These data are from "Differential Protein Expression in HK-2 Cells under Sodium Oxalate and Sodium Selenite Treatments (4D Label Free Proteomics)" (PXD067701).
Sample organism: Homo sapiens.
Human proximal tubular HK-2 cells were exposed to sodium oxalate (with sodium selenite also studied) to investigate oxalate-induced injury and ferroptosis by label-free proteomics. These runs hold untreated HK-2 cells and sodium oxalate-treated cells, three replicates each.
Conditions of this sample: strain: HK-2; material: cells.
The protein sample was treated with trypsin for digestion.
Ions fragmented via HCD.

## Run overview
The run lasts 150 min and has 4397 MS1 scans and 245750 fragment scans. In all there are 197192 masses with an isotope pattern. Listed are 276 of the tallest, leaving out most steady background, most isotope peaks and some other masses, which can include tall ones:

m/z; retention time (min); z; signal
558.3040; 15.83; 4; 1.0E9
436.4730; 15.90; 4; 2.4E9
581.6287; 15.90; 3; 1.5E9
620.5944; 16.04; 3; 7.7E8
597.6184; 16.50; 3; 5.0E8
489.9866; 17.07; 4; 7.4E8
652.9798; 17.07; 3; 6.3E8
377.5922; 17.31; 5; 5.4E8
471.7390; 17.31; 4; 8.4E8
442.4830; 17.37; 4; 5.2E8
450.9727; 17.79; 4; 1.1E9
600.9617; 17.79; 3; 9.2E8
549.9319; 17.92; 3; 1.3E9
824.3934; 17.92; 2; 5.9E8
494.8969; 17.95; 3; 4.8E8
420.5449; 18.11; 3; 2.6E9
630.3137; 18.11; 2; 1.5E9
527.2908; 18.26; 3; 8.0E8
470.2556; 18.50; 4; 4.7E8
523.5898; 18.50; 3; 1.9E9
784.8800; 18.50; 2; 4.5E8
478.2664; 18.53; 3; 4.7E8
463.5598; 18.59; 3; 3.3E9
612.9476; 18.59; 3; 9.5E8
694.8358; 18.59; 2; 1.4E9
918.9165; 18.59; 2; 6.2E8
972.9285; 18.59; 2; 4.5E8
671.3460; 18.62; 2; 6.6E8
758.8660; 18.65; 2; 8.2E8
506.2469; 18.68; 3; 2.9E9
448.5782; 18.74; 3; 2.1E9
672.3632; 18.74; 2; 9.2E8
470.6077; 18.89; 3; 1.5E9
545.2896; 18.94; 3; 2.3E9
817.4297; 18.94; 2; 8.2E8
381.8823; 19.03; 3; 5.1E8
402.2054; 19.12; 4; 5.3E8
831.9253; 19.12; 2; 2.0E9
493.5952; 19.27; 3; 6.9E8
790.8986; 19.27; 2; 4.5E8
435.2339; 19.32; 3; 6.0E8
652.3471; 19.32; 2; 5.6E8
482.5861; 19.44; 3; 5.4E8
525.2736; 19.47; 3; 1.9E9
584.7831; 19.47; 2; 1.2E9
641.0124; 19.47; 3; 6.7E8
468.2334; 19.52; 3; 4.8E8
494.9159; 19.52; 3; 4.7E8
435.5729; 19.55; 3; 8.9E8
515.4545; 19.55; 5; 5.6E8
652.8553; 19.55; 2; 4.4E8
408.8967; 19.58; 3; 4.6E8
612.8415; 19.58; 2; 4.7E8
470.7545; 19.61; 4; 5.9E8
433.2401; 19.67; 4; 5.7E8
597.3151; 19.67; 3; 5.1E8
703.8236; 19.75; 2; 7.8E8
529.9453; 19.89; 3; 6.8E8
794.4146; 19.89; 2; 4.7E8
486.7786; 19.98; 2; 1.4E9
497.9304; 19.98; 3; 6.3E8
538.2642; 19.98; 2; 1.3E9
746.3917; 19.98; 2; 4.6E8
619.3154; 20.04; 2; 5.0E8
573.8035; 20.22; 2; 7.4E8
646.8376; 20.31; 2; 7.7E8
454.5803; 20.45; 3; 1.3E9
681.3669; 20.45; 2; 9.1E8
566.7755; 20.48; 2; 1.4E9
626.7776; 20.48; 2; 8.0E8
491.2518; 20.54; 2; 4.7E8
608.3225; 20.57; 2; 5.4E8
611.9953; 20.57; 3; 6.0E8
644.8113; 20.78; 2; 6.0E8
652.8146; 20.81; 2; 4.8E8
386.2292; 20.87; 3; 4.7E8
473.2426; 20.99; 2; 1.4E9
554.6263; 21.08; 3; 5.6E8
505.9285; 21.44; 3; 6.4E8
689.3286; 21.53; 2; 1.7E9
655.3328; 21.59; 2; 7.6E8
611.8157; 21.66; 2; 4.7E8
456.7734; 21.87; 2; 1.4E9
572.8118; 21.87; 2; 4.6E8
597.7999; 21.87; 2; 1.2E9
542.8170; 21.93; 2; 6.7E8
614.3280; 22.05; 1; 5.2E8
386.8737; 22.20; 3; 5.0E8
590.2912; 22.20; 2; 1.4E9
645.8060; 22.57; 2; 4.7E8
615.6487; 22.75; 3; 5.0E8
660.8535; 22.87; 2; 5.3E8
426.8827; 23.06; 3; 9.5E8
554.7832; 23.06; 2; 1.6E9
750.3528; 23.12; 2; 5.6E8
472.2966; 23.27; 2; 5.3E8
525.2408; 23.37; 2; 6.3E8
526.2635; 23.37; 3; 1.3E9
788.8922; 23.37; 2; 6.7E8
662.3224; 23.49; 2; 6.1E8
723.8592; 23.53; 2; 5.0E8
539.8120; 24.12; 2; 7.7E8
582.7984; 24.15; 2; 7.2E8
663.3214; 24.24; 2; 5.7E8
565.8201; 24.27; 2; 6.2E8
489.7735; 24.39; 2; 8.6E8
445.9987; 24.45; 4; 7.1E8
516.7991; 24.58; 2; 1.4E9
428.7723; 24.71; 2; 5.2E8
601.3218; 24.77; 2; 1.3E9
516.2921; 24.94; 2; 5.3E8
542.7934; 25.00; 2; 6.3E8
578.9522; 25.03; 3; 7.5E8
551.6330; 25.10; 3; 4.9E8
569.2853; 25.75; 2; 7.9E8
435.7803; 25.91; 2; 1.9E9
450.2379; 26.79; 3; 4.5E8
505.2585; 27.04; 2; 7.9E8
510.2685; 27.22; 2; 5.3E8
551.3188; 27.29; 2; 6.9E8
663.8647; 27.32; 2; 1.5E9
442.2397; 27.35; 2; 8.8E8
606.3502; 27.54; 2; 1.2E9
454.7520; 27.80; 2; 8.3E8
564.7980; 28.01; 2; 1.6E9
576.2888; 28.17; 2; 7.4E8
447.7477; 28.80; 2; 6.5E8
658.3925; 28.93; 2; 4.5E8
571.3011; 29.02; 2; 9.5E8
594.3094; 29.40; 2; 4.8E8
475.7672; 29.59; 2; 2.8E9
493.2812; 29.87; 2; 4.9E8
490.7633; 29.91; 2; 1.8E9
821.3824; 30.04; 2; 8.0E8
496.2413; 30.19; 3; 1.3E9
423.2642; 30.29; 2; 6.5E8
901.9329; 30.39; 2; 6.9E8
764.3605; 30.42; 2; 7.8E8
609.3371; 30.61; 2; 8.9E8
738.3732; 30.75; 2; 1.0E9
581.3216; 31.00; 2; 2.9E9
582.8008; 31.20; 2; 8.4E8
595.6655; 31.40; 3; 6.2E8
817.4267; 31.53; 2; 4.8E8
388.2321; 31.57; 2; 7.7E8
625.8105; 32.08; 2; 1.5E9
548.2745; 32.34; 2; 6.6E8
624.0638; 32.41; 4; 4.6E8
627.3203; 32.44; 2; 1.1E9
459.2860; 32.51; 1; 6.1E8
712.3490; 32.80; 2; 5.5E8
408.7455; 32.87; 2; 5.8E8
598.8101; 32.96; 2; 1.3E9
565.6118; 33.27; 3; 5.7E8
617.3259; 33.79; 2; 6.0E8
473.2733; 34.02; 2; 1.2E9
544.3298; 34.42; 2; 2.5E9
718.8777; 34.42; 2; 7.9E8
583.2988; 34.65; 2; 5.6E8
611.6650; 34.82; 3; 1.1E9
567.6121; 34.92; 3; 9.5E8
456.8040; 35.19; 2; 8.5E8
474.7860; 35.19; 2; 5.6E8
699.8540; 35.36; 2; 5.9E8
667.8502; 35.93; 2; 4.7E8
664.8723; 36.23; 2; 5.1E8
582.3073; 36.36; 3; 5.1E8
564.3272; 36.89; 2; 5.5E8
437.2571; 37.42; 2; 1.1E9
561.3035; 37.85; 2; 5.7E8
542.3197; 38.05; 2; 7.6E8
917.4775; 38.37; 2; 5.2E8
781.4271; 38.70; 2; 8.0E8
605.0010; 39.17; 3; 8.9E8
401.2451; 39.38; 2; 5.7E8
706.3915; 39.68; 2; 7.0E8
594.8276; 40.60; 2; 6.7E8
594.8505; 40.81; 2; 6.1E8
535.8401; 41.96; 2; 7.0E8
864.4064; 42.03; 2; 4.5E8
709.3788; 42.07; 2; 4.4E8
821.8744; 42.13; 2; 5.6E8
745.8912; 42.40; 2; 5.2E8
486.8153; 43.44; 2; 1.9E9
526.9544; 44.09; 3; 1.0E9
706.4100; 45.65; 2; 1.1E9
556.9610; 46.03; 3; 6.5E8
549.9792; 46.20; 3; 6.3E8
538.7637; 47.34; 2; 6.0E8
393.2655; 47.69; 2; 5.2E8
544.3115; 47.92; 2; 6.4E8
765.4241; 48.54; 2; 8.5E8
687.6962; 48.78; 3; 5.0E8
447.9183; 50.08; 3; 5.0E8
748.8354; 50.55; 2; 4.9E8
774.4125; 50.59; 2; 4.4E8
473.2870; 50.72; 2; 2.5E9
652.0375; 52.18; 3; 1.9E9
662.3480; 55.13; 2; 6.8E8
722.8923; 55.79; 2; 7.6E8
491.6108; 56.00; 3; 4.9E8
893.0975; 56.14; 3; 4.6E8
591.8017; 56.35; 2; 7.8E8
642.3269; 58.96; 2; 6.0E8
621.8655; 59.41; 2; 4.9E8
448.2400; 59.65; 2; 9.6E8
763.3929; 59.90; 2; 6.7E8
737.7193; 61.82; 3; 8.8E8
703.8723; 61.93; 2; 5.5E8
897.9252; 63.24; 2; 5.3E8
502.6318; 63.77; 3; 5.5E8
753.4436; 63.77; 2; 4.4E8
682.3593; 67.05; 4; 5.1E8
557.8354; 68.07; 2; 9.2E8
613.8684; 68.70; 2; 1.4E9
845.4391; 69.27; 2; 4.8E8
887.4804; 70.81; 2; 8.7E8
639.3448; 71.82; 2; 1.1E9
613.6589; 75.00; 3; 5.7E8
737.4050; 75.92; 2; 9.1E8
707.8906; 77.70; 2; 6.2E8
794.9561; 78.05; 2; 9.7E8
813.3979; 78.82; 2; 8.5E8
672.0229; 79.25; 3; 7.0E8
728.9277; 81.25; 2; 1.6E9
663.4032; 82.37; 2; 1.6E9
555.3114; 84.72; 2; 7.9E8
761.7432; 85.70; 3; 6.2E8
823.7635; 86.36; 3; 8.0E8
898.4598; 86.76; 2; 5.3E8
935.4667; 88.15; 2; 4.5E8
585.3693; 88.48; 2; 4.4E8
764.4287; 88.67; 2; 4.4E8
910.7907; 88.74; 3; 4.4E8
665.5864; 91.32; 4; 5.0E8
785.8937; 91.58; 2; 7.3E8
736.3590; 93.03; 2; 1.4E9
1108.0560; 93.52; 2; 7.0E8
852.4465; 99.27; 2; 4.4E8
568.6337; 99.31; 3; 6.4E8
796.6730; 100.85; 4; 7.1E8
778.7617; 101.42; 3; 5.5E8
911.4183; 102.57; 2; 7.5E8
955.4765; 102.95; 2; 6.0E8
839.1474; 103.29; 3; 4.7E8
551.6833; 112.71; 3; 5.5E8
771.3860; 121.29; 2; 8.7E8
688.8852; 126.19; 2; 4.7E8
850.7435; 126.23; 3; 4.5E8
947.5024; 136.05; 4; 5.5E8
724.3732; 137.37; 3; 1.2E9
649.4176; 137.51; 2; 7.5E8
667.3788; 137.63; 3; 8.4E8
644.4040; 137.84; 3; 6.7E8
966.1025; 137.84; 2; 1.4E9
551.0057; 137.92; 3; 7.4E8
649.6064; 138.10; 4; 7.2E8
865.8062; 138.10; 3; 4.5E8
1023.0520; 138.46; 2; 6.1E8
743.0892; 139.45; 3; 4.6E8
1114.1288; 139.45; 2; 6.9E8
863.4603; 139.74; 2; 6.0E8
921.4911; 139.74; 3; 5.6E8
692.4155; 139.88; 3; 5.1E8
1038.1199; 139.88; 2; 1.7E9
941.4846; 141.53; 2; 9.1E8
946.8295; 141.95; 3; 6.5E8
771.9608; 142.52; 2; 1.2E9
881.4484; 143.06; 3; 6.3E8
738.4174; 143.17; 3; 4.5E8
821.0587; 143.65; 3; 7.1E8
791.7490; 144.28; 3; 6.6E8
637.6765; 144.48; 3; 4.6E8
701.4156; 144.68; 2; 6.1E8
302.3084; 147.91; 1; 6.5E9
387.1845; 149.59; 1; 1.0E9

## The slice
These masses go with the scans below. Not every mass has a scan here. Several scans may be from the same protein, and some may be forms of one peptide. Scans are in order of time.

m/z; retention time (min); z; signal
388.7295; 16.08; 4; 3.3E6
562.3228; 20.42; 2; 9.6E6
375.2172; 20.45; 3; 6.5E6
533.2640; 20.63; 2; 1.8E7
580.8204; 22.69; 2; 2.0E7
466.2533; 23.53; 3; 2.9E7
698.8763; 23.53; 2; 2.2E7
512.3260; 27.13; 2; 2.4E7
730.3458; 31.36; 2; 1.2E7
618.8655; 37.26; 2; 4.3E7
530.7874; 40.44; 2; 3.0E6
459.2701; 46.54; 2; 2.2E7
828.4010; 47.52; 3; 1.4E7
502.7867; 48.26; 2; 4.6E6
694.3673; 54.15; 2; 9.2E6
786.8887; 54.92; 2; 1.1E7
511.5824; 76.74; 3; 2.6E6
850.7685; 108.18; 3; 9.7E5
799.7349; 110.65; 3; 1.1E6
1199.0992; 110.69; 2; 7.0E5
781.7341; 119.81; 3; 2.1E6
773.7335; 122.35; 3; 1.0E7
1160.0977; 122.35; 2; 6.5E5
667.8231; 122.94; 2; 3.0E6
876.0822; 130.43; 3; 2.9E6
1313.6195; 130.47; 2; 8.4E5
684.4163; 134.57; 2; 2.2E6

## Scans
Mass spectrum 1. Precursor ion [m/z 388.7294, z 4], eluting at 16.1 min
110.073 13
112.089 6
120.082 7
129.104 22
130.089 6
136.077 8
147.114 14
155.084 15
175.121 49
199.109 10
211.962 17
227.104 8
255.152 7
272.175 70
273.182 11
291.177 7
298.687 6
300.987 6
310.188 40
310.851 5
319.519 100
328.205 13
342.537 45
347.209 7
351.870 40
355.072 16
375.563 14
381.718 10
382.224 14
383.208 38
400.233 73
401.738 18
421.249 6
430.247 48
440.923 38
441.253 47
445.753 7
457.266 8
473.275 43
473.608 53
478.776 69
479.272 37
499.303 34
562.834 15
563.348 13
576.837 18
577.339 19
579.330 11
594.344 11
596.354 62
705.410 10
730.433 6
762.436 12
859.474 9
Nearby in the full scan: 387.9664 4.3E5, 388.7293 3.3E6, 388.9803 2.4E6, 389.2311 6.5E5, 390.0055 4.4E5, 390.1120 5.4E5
Ranked matches:
#1 PERPPKPGPPVQPR, probability 99%
Source protein: Matrix metalloproteinase-15 (MMP15, P51511)
Ion assignments: 319.519 b9(3+); 400.233 y3; 272.175 y2; 478.776 b9(2+); 596.354 y5; 175.121 y1; 430.247 b8(2+); 351.870 b10(3+); 383.208 b3; 499.303 y4; 577.339 b11(2+) isotope; 401.738 b7(2+); 576.837 b11(2+); 155.084 int PG; 382.224 y3-H2O; 579.330 y5-NH3; 705.410 b6; 199.109 a2; 859.474 b8; 227.104 b2; 255.152 y2-NH3; 347.209 y6(2+); 112.089 Imm-R-NH3; 298.687 y5(2+); 421.249 b8-H2O(2+)

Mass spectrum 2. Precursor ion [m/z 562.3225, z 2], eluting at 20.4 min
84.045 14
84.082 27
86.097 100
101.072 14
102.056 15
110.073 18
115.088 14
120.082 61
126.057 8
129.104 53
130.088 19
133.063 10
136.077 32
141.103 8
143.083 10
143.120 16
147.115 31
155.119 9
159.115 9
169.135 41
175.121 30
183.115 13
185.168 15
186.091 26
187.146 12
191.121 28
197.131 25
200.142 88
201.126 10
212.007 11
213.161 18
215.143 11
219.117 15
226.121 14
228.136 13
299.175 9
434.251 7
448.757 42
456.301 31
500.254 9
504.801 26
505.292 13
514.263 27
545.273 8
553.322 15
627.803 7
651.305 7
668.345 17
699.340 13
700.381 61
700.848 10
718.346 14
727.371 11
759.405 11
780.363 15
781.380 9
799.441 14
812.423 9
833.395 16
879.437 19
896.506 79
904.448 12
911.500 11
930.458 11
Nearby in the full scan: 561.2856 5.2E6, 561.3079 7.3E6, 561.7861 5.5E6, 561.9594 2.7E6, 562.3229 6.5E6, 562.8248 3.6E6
Ranked matches:
#1 NIPVSQVNPR, probability 99%
Source protein: Sodium/potassium-transporting ATPase subunit alpha-1 (ATP1A1, P05023) (or a close relative)
Ion assignments: 86.097 Imm-L/I; 200.142 a2; 896.506 y8; 700.381 y6; 448.757 y8(2+); 175.121 y1; 553.322 p-H2O(2+); 799.441 y7; 101.072 Imm-Q; 84.045 Imm-Q-NH3; 505.292 y9(2+); 228.136 b2

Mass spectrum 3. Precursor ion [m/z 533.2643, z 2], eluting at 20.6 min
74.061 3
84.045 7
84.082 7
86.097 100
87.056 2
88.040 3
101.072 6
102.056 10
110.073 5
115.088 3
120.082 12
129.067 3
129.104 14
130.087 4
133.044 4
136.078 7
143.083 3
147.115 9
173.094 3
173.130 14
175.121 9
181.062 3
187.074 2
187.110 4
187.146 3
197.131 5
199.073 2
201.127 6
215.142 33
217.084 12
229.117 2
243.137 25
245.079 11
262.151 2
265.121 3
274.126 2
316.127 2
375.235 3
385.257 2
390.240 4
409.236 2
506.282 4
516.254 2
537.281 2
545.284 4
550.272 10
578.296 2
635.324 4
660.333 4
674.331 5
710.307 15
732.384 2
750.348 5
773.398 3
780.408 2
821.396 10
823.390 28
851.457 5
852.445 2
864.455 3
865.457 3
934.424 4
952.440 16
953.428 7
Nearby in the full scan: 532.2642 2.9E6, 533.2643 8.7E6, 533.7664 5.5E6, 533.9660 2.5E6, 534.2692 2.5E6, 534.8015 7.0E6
Ranked matches:
#1 IELC(cam)C(cam)GSVK, probability 99%
Source protein: Sodium/potassium-transporting ATPase subunit alpha-1 (ATP1A1, P05023)
Ion assignments: 86.097 Imm-L/I; 215.142 a2; 823.390 y7; 243.137 b2; 952.440 y8; 710.307 y6; 129.104 y1-H2O; 550.272 y5; 102.056 Imm-E; 147.115 y1; 84.082 Imm-K-NH3; 84.045 Imm-E-H2O; 187.110 y4-NH3(2+); 934.424 y8-H2O; 390.240 y4; 130.087 y1-NH3; 133.044 Imm-C(cam); 516.254 b4; 274.126 int LC(cam)

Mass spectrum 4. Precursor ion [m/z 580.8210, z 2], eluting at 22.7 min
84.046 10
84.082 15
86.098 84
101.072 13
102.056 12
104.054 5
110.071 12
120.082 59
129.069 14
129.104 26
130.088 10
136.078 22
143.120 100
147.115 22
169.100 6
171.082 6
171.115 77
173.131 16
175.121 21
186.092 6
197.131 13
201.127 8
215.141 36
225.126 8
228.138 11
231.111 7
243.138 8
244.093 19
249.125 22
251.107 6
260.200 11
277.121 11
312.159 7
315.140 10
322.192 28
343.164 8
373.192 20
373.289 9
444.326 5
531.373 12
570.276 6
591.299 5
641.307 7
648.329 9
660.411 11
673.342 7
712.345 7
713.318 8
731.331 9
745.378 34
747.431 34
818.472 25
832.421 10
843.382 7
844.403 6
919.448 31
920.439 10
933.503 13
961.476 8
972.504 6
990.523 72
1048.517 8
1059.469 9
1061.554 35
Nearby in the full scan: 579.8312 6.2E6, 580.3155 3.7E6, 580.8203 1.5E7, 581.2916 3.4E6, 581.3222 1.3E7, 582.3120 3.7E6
Ranked matches:
#1 VAGDASESALLK, probability 99%
Source protein: Sodium/potassium-transporting ATPase subunit alpha-1 (ATP1A1, P05023) (or a close relative)
Ion assignments: 143.120 a2; 86.098 Imm-L/I; 171.115 b2; 990.523 y10; 1061.554 y11; 747.431 y7; 322.192 y6-NH3(2+); 129.104 y1-H2O; 818.472 y8; 147.115 y1; 84.082 Imm-K-NH3; 129.069 int AG; 933.503 y9; 101.072 int AG-CO; 102.056 Imm-E; 260.200 y2; 228.138 b3; 660.411 y6; 84.046 Imm-E-H2O; 130.088 y1-NH3; 373.289 y3; 343.164 b4; 972.504 y10-H2O; 444.326 y4

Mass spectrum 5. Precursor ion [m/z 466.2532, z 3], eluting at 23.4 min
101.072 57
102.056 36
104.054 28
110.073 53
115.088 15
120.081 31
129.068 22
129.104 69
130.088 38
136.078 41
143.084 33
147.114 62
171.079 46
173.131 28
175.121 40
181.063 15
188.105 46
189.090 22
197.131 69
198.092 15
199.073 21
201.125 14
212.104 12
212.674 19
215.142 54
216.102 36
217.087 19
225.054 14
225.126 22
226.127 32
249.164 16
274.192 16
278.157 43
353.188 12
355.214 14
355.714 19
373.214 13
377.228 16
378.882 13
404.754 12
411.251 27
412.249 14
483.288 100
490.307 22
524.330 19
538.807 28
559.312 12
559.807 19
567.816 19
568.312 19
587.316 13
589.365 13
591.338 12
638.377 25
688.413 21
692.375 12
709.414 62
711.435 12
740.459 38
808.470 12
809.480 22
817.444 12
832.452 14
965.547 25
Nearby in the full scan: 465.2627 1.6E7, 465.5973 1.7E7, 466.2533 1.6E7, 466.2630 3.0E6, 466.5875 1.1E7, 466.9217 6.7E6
Ranked matches:
#1 NTSEPQHLLVMK, probability 99%
Source protein: Sodium/potassium-transporting ATPase subunit alpha-1 (ATP1A1, P05023)
Ion assignments: 483.288 y8(2+); 129.104 y1-H2O; 147.114 y1; 101.072 Imm-Q; 110.073 Imm-H; 188.105 a2; 278.157 y2; 130.088 y1-NH3; 740.459 y6; 102.056 Imm-E; 216.102 b2; 104.054 Imm-M; 538.807 y9-H2O(2+); 965.547 y8; 490.307 y4; 199.073 b2-NH3; 377.228 y3; 198.092 b2-H2O; 591.338 y10(2+)

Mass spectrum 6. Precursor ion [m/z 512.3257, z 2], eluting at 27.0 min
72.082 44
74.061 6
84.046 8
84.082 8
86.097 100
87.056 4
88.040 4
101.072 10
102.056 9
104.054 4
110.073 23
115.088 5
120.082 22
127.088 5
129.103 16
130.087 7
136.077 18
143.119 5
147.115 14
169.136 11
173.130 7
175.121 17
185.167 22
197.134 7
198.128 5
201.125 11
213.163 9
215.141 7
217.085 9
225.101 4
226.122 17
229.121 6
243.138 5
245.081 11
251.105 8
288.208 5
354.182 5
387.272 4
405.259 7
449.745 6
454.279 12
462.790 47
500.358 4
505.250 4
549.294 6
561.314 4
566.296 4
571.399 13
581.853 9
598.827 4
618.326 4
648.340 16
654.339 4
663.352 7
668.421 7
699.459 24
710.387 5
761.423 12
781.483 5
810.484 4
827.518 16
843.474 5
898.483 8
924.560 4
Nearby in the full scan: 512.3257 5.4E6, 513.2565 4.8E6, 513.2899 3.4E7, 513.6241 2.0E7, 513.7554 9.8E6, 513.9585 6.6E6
Ranked matches:
#1 VPQQALVIR, probability 99%
Source protein: Sodium/potassium-transporting ATPase subunit alpha-1 (ATP1A1, P05023) (or a close relative)
Ion assignments: 86.097 Imm-L/I; 462.790 y8(2+); 72.082 Imm-V; 699.459 y6; 185.167 int LV-CO; 175.121 y1; 226.122 int PQ; 827.518 y7; 571.399 y5; 454.279 y8-NH3(2+); 169.136 a2; 101.072 Imm-Q; 213.163 int LV; 84.046 Imm-Q-NH3; 197.134 b2; 288.208 y2; 354.182 int PQQ; 198.128 int PQ-CO; 387.272 y3; 924.560 y8; 810.484 y7-NH3; 500.358 y4

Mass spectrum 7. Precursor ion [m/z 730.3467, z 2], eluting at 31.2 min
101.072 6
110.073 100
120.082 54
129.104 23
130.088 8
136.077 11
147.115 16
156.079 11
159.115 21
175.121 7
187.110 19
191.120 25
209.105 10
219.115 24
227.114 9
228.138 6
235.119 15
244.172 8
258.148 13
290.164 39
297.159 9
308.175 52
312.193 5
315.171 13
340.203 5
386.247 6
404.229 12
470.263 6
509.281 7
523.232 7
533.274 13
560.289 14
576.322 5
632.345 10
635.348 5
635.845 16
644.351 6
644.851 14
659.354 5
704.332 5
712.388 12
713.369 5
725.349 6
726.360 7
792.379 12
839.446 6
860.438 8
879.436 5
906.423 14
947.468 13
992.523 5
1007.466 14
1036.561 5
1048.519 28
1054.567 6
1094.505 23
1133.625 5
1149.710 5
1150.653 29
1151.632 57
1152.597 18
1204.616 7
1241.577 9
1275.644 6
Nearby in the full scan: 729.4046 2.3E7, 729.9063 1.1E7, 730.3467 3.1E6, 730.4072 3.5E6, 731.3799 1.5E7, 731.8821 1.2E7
Ranked matches:
#1 AFFSTNC(cam)VEGTAR, probability 99%
Source protein: Sodium/potassium-transporting ATPase subunit alpha-1 (ATP1A1, P05023)
Ion assignments: 120.082 Imm-F; 191.120 a2; 219.115 b2; 1094.505 y10; 906.423 y8; 1007.466 y9; 533.274 y5; 404.229 y4; 792.379 y7; 632.345 y6; 1241.577 y11; 175.121 y1

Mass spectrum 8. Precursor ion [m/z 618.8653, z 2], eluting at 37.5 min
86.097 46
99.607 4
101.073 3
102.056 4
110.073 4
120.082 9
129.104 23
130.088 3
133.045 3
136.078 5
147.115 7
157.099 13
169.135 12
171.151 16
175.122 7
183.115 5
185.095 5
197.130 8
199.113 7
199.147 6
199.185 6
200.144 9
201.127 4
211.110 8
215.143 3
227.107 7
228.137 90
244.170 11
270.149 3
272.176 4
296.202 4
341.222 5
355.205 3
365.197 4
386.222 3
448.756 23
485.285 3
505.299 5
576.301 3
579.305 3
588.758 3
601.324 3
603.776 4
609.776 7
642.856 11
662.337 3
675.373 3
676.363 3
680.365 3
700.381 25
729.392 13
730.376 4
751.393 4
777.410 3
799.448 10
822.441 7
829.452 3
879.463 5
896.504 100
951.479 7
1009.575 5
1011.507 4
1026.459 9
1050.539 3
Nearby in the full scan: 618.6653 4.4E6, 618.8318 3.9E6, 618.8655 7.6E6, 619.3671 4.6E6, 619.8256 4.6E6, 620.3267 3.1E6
Relative to scan 2, the neutral mass is about 113.09 Da heavier. Shared peaks include scan 2's y1, y6, y7, y8, y8(2+) and y9(2+). Moved by the same mass: scan 2's b2 to 341.222 (b3 here).
Ranked matches:
#1 LNIPVSQVNPR, probability 99%
Source protein: Sodium/potassium-transporting ATPase subunit alpha-1 (ATP1A1, P05023) (or a close relative)
Ion assignments: 896.504 y8; 228.137 b2; 86.097 Imm-L/I; 700.381 y6; 448.756 y8(2+); 169.135 int PV-CO; 799.448 y7; 200.144 a2; 211.110 b2-NH3; 197.130 int PV; 175.122 y1; 341.222 b3; 505.299 y9(2+); 1009.575 y9; 879.463 y8-NH3; 272.176 y2; 485.285 y4; 101.073 Imm-Q; 386.222 y3

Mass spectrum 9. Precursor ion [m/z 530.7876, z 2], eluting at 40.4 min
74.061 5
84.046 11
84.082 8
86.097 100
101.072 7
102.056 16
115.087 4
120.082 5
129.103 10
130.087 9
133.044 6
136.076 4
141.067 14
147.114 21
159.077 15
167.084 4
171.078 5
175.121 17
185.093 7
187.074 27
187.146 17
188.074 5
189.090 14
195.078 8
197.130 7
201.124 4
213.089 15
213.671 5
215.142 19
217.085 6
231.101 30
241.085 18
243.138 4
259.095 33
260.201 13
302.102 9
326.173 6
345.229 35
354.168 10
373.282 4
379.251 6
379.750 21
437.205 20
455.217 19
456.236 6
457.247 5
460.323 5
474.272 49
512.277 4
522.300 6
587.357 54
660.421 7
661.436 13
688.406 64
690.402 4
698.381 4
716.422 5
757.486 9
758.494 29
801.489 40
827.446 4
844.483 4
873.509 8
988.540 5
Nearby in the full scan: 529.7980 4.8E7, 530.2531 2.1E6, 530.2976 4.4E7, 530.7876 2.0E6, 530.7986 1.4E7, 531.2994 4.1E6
Ranked matches:
#1 SEQLDDILK, probability 70%
#2 something else, probability 30%
Source protein: Sodium/potassium-transporting ATPase subunit alpha-1 (ATP1A1, P05023), if the peptide is right
Ion assignments: 86.097 Imm-L/I; 147.114 y1; 102.056 Imm-E; 189.090 a2; 260.201 y2; 84.046 Imm-E-H2O; 129.103 y1-H2O; 130.087 y1-NH3; 84.082 Imm-K-NH3; 101.072 Imm-Q; 217.085 b2; 716.422 y6; 373.282 y3; 844.483 y7; 827.446 y7-NH3

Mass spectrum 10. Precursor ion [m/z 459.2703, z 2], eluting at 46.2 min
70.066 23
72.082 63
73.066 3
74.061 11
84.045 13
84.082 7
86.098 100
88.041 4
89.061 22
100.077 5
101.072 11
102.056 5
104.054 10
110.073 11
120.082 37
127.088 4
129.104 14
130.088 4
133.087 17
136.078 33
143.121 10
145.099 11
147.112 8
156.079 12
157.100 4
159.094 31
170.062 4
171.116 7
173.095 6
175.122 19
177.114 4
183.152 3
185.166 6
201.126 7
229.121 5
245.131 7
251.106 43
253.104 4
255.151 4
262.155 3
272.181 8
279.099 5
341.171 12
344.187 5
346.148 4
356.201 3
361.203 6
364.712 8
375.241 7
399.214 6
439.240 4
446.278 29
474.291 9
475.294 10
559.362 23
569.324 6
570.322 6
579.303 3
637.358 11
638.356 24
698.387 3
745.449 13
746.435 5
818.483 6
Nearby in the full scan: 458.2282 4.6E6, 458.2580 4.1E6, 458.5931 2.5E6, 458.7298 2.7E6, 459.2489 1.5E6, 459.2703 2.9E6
Ranked matches:
#1 ATWLALSR, probability 99%
Source protein: Sodium/potassium-transporting ATPase subunit alpha-1 (ATP1A1, P05023)
Ion assignments: 86.098 Imm-L/I; 159.094 Imm-W; 446.278 y4; 559.362 y5; 175.122 y1; 745.449 y6; 74.061 Imm-T; 145.099 a2; 364.712 y6-NH3(2+); 375.241 y3; 245.131 y2-NH3; 173.095 b2; 262.155 y2

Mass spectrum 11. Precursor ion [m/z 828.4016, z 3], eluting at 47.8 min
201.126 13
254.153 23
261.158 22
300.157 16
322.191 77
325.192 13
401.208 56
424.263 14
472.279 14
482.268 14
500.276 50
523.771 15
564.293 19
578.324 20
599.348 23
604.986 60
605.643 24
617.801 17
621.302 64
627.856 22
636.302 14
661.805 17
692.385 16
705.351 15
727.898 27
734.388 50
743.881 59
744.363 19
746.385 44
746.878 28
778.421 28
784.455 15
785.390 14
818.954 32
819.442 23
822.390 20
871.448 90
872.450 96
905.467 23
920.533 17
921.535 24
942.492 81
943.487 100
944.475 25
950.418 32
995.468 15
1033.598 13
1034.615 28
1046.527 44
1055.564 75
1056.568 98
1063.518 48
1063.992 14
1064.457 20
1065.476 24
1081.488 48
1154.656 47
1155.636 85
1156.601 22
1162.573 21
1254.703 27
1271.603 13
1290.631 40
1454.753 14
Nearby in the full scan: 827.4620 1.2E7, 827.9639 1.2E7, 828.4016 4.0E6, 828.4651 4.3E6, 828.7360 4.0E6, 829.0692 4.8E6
Ranked matches:
#1 EAPEEDPRLPDNFRPPGEDFR, probability 45%
#2 something else, probability 55%
Source protein: RNA-binding protein 12B (RBM12B, Q8IXT5), if the peptide is right
Ion assignments: 322.191 y2; 1081.488 b19(2+); 822.390 p-H2O(3+); 617.801 y10(2+)

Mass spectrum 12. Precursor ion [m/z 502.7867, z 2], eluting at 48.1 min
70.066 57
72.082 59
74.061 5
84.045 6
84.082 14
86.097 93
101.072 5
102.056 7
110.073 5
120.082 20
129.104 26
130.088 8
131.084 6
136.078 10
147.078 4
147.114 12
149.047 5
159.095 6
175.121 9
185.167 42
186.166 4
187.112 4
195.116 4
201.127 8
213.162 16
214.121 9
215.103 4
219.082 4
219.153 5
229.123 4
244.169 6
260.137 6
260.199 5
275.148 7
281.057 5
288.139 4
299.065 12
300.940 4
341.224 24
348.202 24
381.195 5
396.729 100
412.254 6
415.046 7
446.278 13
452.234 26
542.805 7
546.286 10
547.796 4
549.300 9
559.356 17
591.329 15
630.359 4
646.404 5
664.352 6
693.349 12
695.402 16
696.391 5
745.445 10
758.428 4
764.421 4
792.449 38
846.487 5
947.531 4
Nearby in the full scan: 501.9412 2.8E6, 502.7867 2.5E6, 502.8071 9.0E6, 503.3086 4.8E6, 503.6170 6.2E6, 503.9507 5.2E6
Against scan 10, this peptide measures about 87.03 Da heavier. The peaks in common include scan 10's y1, y4, y5 and y6.
Ranked matches:
#1 SATWLALSR, probability 75%
#2 something else, probability 25%
Source protein: Sodium/potassium-transporting ATPase subunit alpha-1 (ATP1A1, P05023), if the peptide is right
Ion assignments: 86.097 Imm-L/I; 559.356 y5; 446.278 y4; 745.445 y6; 175.121 y1; 131.084 a2; 159.095 Imm-W; 846.487 y7; 74.061 Imm-T

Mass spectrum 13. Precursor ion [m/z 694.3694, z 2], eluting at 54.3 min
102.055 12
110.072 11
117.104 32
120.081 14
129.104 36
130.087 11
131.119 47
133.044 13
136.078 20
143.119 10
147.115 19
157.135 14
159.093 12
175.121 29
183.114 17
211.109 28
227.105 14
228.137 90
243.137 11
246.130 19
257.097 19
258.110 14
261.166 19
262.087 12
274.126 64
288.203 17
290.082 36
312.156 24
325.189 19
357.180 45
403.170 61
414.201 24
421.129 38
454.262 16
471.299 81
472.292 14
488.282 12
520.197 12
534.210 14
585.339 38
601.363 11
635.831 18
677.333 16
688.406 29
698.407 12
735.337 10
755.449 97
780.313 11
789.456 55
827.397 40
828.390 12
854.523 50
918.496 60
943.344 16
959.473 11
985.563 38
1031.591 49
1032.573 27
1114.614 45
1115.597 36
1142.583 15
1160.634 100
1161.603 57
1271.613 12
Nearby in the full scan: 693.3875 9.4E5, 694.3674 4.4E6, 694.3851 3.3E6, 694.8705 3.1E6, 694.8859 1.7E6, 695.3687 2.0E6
Ranked matches:
#1 IC(cam)EMVGINPLNK, probability 99%
Source protein: C-type lectin domain family 4 member E (CLEC4E, Q9ULY5)
Ion assignments: 755.449 y7; 471.299 y4; 274.126 b2; 403.170 b3; 854.523 y8; 1114.614 y10; 985.563 y9; 421.129 int C(cam)EM; 585.339 y5; 129.104 y1-H2O; 325.189 int INP; 147.115 y1; 246.130 a2; 534.210 b4; 133.044 Imm-C(cam); 102.055 Imm-E; 520.197 int C(cam)EMV; 130.087 y1-NH3
Likely co-fragmented peptide: VQELETSLAELR, charge 2, m/z 694.39; its peaks: 175.121 y1; 228.137 b2; 357.180 b3; 688.406 y6; 789.456 y7; 918.496 y8; 1031.591 y9; 1160.634 y10

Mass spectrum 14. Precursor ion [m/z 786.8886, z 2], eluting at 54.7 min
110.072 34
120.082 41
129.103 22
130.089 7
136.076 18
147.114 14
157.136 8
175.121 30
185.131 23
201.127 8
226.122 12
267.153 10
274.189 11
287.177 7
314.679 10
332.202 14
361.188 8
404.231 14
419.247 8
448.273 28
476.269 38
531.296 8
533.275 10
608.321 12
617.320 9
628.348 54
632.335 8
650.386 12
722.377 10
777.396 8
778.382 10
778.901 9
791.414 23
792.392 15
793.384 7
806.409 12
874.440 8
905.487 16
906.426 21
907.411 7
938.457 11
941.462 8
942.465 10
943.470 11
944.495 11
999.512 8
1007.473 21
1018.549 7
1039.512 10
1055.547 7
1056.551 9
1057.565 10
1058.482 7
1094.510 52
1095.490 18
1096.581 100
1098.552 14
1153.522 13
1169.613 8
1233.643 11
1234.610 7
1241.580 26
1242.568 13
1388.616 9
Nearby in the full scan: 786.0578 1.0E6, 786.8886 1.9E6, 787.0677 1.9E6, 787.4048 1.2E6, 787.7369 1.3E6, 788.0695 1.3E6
Against scan 7, the neutral mass is about 113.08 Da heavier. The peaks in common include that scan's y4, y5, y6, y7, y8, y9, y10 and y11. Shifted by that mass: that scan's b2 to 332.202 (b3 here).
Ranked matches:
#1 IAFFSTNC(cam)VEGTAR, probability 99%
Source protein: Sodium/potassium-transporting ATPase subunit alpha-1 (ATP1A1, P05023)
Ion assignments: 1094.510 y10; 120.082 Imm-F; 175.121 y1; 1241.580 y11; 185.131 b2; 906.426 y8; 1007.473 y9; 792.392 y7; 332.202 b3; 404.231 y4; 533.275 y5; 778.382 p-NH3(2+); 632.335 y6; 157.136 a2

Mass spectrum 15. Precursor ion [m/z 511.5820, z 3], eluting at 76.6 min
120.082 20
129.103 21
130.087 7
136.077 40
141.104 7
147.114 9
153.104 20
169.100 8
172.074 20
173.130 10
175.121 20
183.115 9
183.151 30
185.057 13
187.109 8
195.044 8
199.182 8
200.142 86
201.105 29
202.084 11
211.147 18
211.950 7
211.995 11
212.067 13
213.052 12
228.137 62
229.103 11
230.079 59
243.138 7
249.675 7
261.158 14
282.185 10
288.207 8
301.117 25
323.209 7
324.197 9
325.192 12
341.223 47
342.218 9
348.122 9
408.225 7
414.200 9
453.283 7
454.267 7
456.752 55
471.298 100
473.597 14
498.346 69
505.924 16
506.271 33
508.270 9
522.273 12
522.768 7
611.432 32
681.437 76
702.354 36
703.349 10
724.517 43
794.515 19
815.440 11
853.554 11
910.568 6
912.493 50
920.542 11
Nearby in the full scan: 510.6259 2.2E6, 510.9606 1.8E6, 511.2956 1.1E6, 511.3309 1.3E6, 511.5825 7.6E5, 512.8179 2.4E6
Ranked matches:
#1 DNYPMPIGHFWR, probability 99%
Source protein: Matrix metalloproteinase-15 (MMP15, P51511)
Ion assignments: 230.079 b2; 456.752 y7(2+); 912.493 y7; 136.077 Imm-Y; 702.354 y5; 175.121 y1; 120.082 Imm-F; 212.067 b2-H2O; 522.273 y8(2+); 213.052 b2-NH3; 815.440 y6; 202.084 a2; 508.270 y3; 408.225 y6(2+)

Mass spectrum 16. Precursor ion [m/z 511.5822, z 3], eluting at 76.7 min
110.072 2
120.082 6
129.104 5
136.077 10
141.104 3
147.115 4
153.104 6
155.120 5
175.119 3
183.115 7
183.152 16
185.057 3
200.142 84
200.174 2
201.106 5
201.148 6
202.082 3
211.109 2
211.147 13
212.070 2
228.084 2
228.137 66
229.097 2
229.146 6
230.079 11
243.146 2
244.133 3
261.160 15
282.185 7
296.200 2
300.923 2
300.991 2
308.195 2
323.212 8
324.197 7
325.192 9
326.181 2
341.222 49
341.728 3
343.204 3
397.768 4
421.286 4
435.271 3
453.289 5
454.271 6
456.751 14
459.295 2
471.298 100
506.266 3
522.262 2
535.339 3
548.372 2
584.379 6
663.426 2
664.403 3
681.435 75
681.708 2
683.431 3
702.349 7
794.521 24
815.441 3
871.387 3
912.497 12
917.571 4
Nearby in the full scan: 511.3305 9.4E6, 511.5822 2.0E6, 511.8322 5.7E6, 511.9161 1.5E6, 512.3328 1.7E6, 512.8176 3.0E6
The same precursor as scan 15 and at about the same time. Recurring here: scan 15's b2, y1, y5, y6, y7, y7(2+) and y8(2+).
Ranked matches:
#1 DNYPMPIGHFWR, probability 65%
#2 something else, probability 35%
Source protein: Matrix metalloproteinase-15 (MMP15, P51511), if the peptide is right
Ion assignments: 456.751 y7(2+); 912.497 y7; 230.079 b2; 136.077 Imm-Y; 702.349 y5; 120.082 Imm-F; 175.119 y1; 815.441 y6; 202.082 a2; 871.387 b8-NH3; 110.072 Imm-H; 212.070 b2-H2O; 522.262 y8(2+)

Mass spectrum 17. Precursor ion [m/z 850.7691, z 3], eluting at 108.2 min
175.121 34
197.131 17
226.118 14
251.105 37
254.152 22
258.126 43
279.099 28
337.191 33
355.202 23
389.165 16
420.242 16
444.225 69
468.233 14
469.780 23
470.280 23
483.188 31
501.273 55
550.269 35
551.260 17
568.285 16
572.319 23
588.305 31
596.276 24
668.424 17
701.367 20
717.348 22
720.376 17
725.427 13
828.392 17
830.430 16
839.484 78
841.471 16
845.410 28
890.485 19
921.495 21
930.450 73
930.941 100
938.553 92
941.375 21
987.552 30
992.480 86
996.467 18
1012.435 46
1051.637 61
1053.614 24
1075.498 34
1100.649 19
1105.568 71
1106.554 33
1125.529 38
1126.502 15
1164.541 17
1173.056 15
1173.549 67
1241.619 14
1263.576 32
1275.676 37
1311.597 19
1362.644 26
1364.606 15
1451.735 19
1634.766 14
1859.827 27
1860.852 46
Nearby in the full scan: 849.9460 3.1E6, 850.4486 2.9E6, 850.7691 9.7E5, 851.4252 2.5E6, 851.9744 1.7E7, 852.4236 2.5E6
Ranked matches:
#1 EANLEPGYPQPLTSYGLGIPYDR, probability 90%
Source protein: Matrix metalloproteinase-15 (MMP15, P51511)
Ion assignments: 550.269 y4; 175.121 y1; 890.485 y8; 720.376 y6; 830.430 y15-NH3(2+); 1241.619 y11
Likely co-fragmented peptide: DYFGLLFQESPEQK, charge 2, m/z 850.92; its peaks: 279.099 b2; 501.273 y4; 588.305 y5; 596.276 b5; 717.348 y6; 845.410 y7; 992.480 y8; 1105.568 y9; 1275.676 y11

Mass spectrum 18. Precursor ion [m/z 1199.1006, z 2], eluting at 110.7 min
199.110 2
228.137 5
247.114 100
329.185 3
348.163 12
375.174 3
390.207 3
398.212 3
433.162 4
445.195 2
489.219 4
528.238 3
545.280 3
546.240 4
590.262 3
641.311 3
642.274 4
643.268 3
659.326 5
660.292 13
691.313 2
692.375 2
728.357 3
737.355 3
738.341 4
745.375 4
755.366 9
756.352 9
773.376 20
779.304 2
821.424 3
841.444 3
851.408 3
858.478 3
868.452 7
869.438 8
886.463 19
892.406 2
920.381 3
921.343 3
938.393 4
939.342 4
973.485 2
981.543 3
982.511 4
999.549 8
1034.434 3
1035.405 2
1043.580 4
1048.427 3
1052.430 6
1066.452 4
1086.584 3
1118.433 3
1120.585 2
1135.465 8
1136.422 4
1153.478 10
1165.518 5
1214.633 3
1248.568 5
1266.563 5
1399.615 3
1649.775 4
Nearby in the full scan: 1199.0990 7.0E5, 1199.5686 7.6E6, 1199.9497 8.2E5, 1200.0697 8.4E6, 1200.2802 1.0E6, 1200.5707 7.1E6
Ranked matches:
#1 FIEVMQGSEQQWIEFGGNAVK, probability 90%
Source protein: RNA-binding protein 12B (RBM12B, Q8IXT5)
Ion assignments: 1649.775 y15; 390.207 b3; 821.424 y8; 892.406 b8; 1120.585 y10; 692.375 y7

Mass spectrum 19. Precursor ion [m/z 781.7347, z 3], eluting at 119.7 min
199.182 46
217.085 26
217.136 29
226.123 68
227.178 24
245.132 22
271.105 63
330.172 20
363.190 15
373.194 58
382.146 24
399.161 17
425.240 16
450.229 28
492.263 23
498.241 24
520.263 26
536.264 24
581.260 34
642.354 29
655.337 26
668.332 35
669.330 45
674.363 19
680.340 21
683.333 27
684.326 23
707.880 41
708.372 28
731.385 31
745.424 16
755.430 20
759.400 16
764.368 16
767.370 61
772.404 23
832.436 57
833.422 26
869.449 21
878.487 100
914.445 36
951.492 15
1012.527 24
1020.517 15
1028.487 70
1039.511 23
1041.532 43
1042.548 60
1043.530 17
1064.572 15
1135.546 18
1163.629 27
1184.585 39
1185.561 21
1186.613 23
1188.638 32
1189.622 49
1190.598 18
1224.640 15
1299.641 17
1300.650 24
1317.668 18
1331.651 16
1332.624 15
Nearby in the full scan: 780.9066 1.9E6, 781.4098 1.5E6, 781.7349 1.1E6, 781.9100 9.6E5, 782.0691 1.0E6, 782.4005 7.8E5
Ranked matches:
#1 LISEAQIQEFGVNFSVMSSEK, probability 99%
Source protein: RNA-binding protein 12B (RBM12B, Q8IXT5)
Ion assignments: 1028.487 y9; 767.370 y7; 199.182 a2; 1184.585 y11; 914.445 y8; 581.260 y5; 642.354 b6; 450.229 y4; 227.178 b2; 1012.527 b9; 680.340 y6; 330.172 int ISE; 755.430 b7; 1331.651 y12; 425.240 b4-H2O; 363.190 y3

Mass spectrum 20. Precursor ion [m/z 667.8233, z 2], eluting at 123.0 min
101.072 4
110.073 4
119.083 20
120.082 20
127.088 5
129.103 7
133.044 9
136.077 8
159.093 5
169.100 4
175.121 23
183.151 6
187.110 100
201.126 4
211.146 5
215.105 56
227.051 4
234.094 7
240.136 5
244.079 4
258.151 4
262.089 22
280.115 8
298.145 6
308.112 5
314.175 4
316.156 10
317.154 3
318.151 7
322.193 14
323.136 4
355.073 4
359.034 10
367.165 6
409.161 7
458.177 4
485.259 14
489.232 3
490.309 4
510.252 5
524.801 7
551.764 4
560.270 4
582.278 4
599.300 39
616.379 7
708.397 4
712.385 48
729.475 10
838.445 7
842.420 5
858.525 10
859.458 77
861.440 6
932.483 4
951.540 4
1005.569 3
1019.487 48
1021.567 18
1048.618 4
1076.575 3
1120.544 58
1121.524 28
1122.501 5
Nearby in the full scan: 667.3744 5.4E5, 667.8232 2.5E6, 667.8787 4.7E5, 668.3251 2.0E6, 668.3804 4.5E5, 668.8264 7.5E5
Ranked matches:
#1 DVTC(cam)FLNYFR, probability 99%
Source protein: C-type lectin domain family 4 member E (CLEC4E, Q9ULY5)
Ion assignments: 187.110 a2; 859.458 y6; 1120.544 y8; 215.105 b2; 712.385 y5; 1019.487 y7; 599.300 y4; 175.121 y1; 262.089 int TC(cam); 120.082 Imm-F; 485.259 y3; 322.193 y2; 316.156 b3; 133.044 Imm-C(cam); 136.077 Imm-Y; 280.115 int C(cam)F-CO; 409.161 int TC(cam)F; 234.094 int TC(cam)-CO; 298.145 b3-H2O; 308.112 int C(cam)F; 842.420 y6-NH3; 510.252 y7(2+); 582.278 y4-NH3; 458.177 b4-H2O; 201.126 int VT; 244.079 int TC(cam)-H2O; 551.764 y8-H2O(2+)

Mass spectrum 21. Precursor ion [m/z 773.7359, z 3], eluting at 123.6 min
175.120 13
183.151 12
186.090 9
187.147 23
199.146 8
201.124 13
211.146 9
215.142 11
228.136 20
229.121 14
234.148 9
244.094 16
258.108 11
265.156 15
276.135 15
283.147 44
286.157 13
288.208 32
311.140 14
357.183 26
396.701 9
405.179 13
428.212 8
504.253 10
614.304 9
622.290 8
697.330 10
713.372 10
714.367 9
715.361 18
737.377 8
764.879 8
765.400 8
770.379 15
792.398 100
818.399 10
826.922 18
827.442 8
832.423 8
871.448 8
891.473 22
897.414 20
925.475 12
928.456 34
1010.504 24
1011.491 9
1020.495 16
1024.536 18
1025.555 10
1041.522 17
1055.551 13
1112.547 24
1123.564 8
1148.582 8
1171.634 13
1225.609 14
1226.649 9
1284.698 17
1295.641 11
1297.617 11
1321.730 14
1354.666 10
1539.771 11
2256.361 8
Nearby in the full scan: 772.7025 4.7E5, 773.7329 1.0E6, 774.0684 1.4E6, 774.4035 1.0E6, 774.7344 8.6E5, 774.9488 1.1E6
Ranked matches:
#1 VWEQATPLVFQEVPYEDIR, probability 99%
Source protein: Matrix metalloproteinase-15 (MMP15, P51511)
Ion assignments: 792.398 y6; 288.208 y2; 357.183 int QEV; 891.473 y7; 715.361 b6; 1024.536 b9; 1020.495 y8; 175.120 y1; 1171.634 b10; 286.157 b2; 405.179 int FQE; 925.475 b8; 1295.641 y10; 697.330 b6-H2O; 504.253 int VFQE; 614.304 b5; 396.701 y6(2+); 1148.582 y9

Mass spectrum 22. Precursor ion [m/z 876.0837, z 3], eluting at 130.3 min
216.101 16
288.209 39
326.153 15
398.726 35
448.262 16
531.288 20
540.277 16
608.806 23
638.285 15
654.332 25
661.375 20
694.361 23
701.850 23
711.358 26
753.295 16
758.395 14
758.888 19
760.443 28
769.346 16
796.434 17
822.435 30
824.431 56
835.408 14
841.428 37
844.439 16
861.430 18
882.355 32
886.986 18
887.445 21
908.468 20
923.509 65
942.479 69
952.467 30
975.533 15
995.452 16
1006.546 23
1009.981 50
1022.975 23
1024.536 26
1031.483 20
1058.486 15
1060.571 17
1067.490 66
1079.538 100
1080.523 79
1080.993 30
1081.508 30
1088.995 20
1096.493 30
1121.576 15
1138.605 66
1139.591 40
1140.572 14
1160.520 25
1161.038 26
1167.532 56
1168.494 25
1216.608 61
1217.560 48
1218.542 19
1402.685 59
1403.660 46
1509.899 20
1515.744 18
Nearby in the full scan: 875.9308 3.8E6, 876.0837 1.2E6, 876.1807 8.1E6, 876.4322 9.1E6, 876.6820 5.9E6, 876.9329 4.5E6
Ranked matches:
#1 SLSFWDVGEPNNIATLEDC(cam)ATMR, probability 90%
Source protein: C-type lectin domain family 4 member E (CLEC4E, Q9ULY5)
Ion assignments: 1167.532 y10; 882.355 y7; 1096.493 y9; 1161.038 y20-H2O(2+); 995.452 y8; 638.285 y5; 835.408 b7

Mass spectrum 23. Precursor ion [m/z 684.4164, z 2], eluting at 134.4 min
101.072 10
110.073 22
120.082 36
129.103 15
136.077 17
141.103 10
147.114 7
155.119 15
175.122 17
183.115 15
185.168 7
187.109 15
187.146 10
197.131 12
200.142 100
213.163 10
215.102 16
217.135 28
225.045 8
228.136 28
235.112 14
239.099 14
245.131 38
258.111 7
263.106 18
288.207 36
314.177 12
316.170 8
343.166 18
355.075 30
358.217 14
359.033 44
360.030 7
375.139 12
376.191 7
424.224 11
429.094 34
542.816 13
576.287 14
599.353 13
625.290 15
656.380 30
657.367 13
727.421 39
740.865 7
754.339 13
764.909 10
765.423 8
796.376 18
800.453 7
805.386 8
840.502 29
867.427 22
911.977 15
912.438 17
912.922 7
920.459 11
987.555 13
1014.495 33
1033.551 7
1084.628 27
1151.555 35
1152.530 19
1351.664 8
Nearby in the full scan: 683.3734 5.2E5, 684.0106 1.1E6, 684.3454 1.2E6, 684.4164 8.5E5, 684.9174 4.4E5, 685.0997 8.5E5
Ranked matches:
#1 LGLPFIAGPVDIR, probability 99%
Source protein: RNA-binding protein 12B (RBM12B, Q8IXT5)
Ion assignments: 727.421 y7; 120.082 Imm-F; 288.207 y2; 656.380 y6; 840.502 y8; 1084.628 y10; 175.122 y1; 358.217 int LPF; 599.353 y5; 542.816 y10(2+)

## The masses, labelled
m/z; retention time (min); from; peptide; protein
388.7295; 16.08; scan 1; PERPPKPGPPVQPR; MMP15
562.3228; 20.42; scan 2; NIPVSQVNPR; ATP1A1 (or a close relative)
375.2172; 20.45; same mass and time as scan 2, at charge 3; NIPVSQVNPR; ATP1A1 (or a close relative)
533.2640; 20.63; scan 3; IELC(cam)C(cam)GSVK; ATP1A1
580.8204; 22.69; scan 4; VAGDASESALLK; ATP1A1 (or a close relative)
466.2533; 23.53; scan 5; NTSEPQHLLVMK; ATP1A1
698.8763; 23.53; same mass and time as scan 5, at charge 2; NTSEPQHLLVMK; ATP1A1
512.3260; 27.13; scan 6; VPQQALVIR; ATP1A1 (or a close relative)
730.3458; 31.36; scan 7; AFFSTNC(cam)VEGTAR; ATP1A1
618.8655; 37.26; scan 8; LNIPVSQVNPR; ATP1A1 (or a close relative)
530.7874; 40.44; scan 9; SEQLDDILK (uncertain); ATP1A1, if the peptide is right
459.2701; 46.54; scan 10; ATWLALSR; ATP1A1
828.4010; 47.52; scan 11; EAPEEDPRLPDNFRPPGEDFR (only a guess); RBM12B, if the peptide is right
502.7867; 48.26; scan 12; SATWLALSR (uncertain); ATP1A1, if the peptide is right
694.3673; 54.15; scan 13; IC(cam)EMVGINPLNK; CLEC4E
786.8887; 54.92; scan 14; IAFFSTNC(cam)VEGTAR; ATP1A1
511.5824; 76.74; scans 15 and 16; DNYPMPIGHFWR; MMP15
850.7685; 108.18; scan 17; EANLEPGYPQPLTSYGLGIPYDR; MMP15
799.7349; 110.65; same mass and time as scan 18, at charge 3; FIEVMQGSEQQWIEFGGNAVK; RBM12B
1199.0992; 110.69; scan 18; FIEVMQGSEQQWIEFGGNAVK; RBM12B
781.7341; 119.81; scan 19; LISEAQIQEFGVNFSVMSSEK; RBM12B
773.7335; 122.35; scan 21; VWEQATPLVFQEVPYEDIR; MMP15
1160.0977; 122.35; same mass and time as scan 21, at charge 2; VWEQATPLVFQEVPYEDIR; MMP15
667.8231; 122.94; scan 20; DVTC(cam)FLNYFR; CLEC4E
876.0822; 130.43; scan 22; SLSFWDVGEPNNIATLEDC(cam)ATMR; CLEC4E
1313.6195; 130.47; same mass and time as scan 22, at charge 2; SLSFWDVGEPNNIATLEDC(cam)ATMR; CLEC4E
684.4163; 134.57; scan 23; LGLPFIAGPVDIR; RBM12B

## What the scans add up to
- Scans 1, 15, 17 and 21: 4 peptides of Matrix metalloproteinase-15 (MMP15, P51511). These scans cover residues 170-188, 344-357, 402-413 and 443-465 of its 669 residues. Scan 16 may belong here too.
- Scans 2, 3, 4, 5, 6, 7, 8, 10 and 14: 9 peptides of Sodium/potassium-transporting ATPase subunit alpha-1 (ATP1A1, P05023). These scans cover residues 165-173, 242-255, 416-423, 447-458, 460-468, 497-508 and 648-658 of its 1023 residues. 4 of the peptides could also come from a close relative. Scans 9 and 12 may belong here too.
- Scans 13, 20 and 22: 3 peptides of C-type lectin domain family 4 member E (CLEC4E, Q9ULY5). These scans cover residues 161-183 and 194-215 of its 219 residues.
- Scans 18, 19 and 23: 3 peptides of RNA-binding protein 12B (RBM12B, Q8IXT5). These scans cover residues 8-20, 222-242 and 474-494 of its 1001 residues. Scan 11 may belong here too.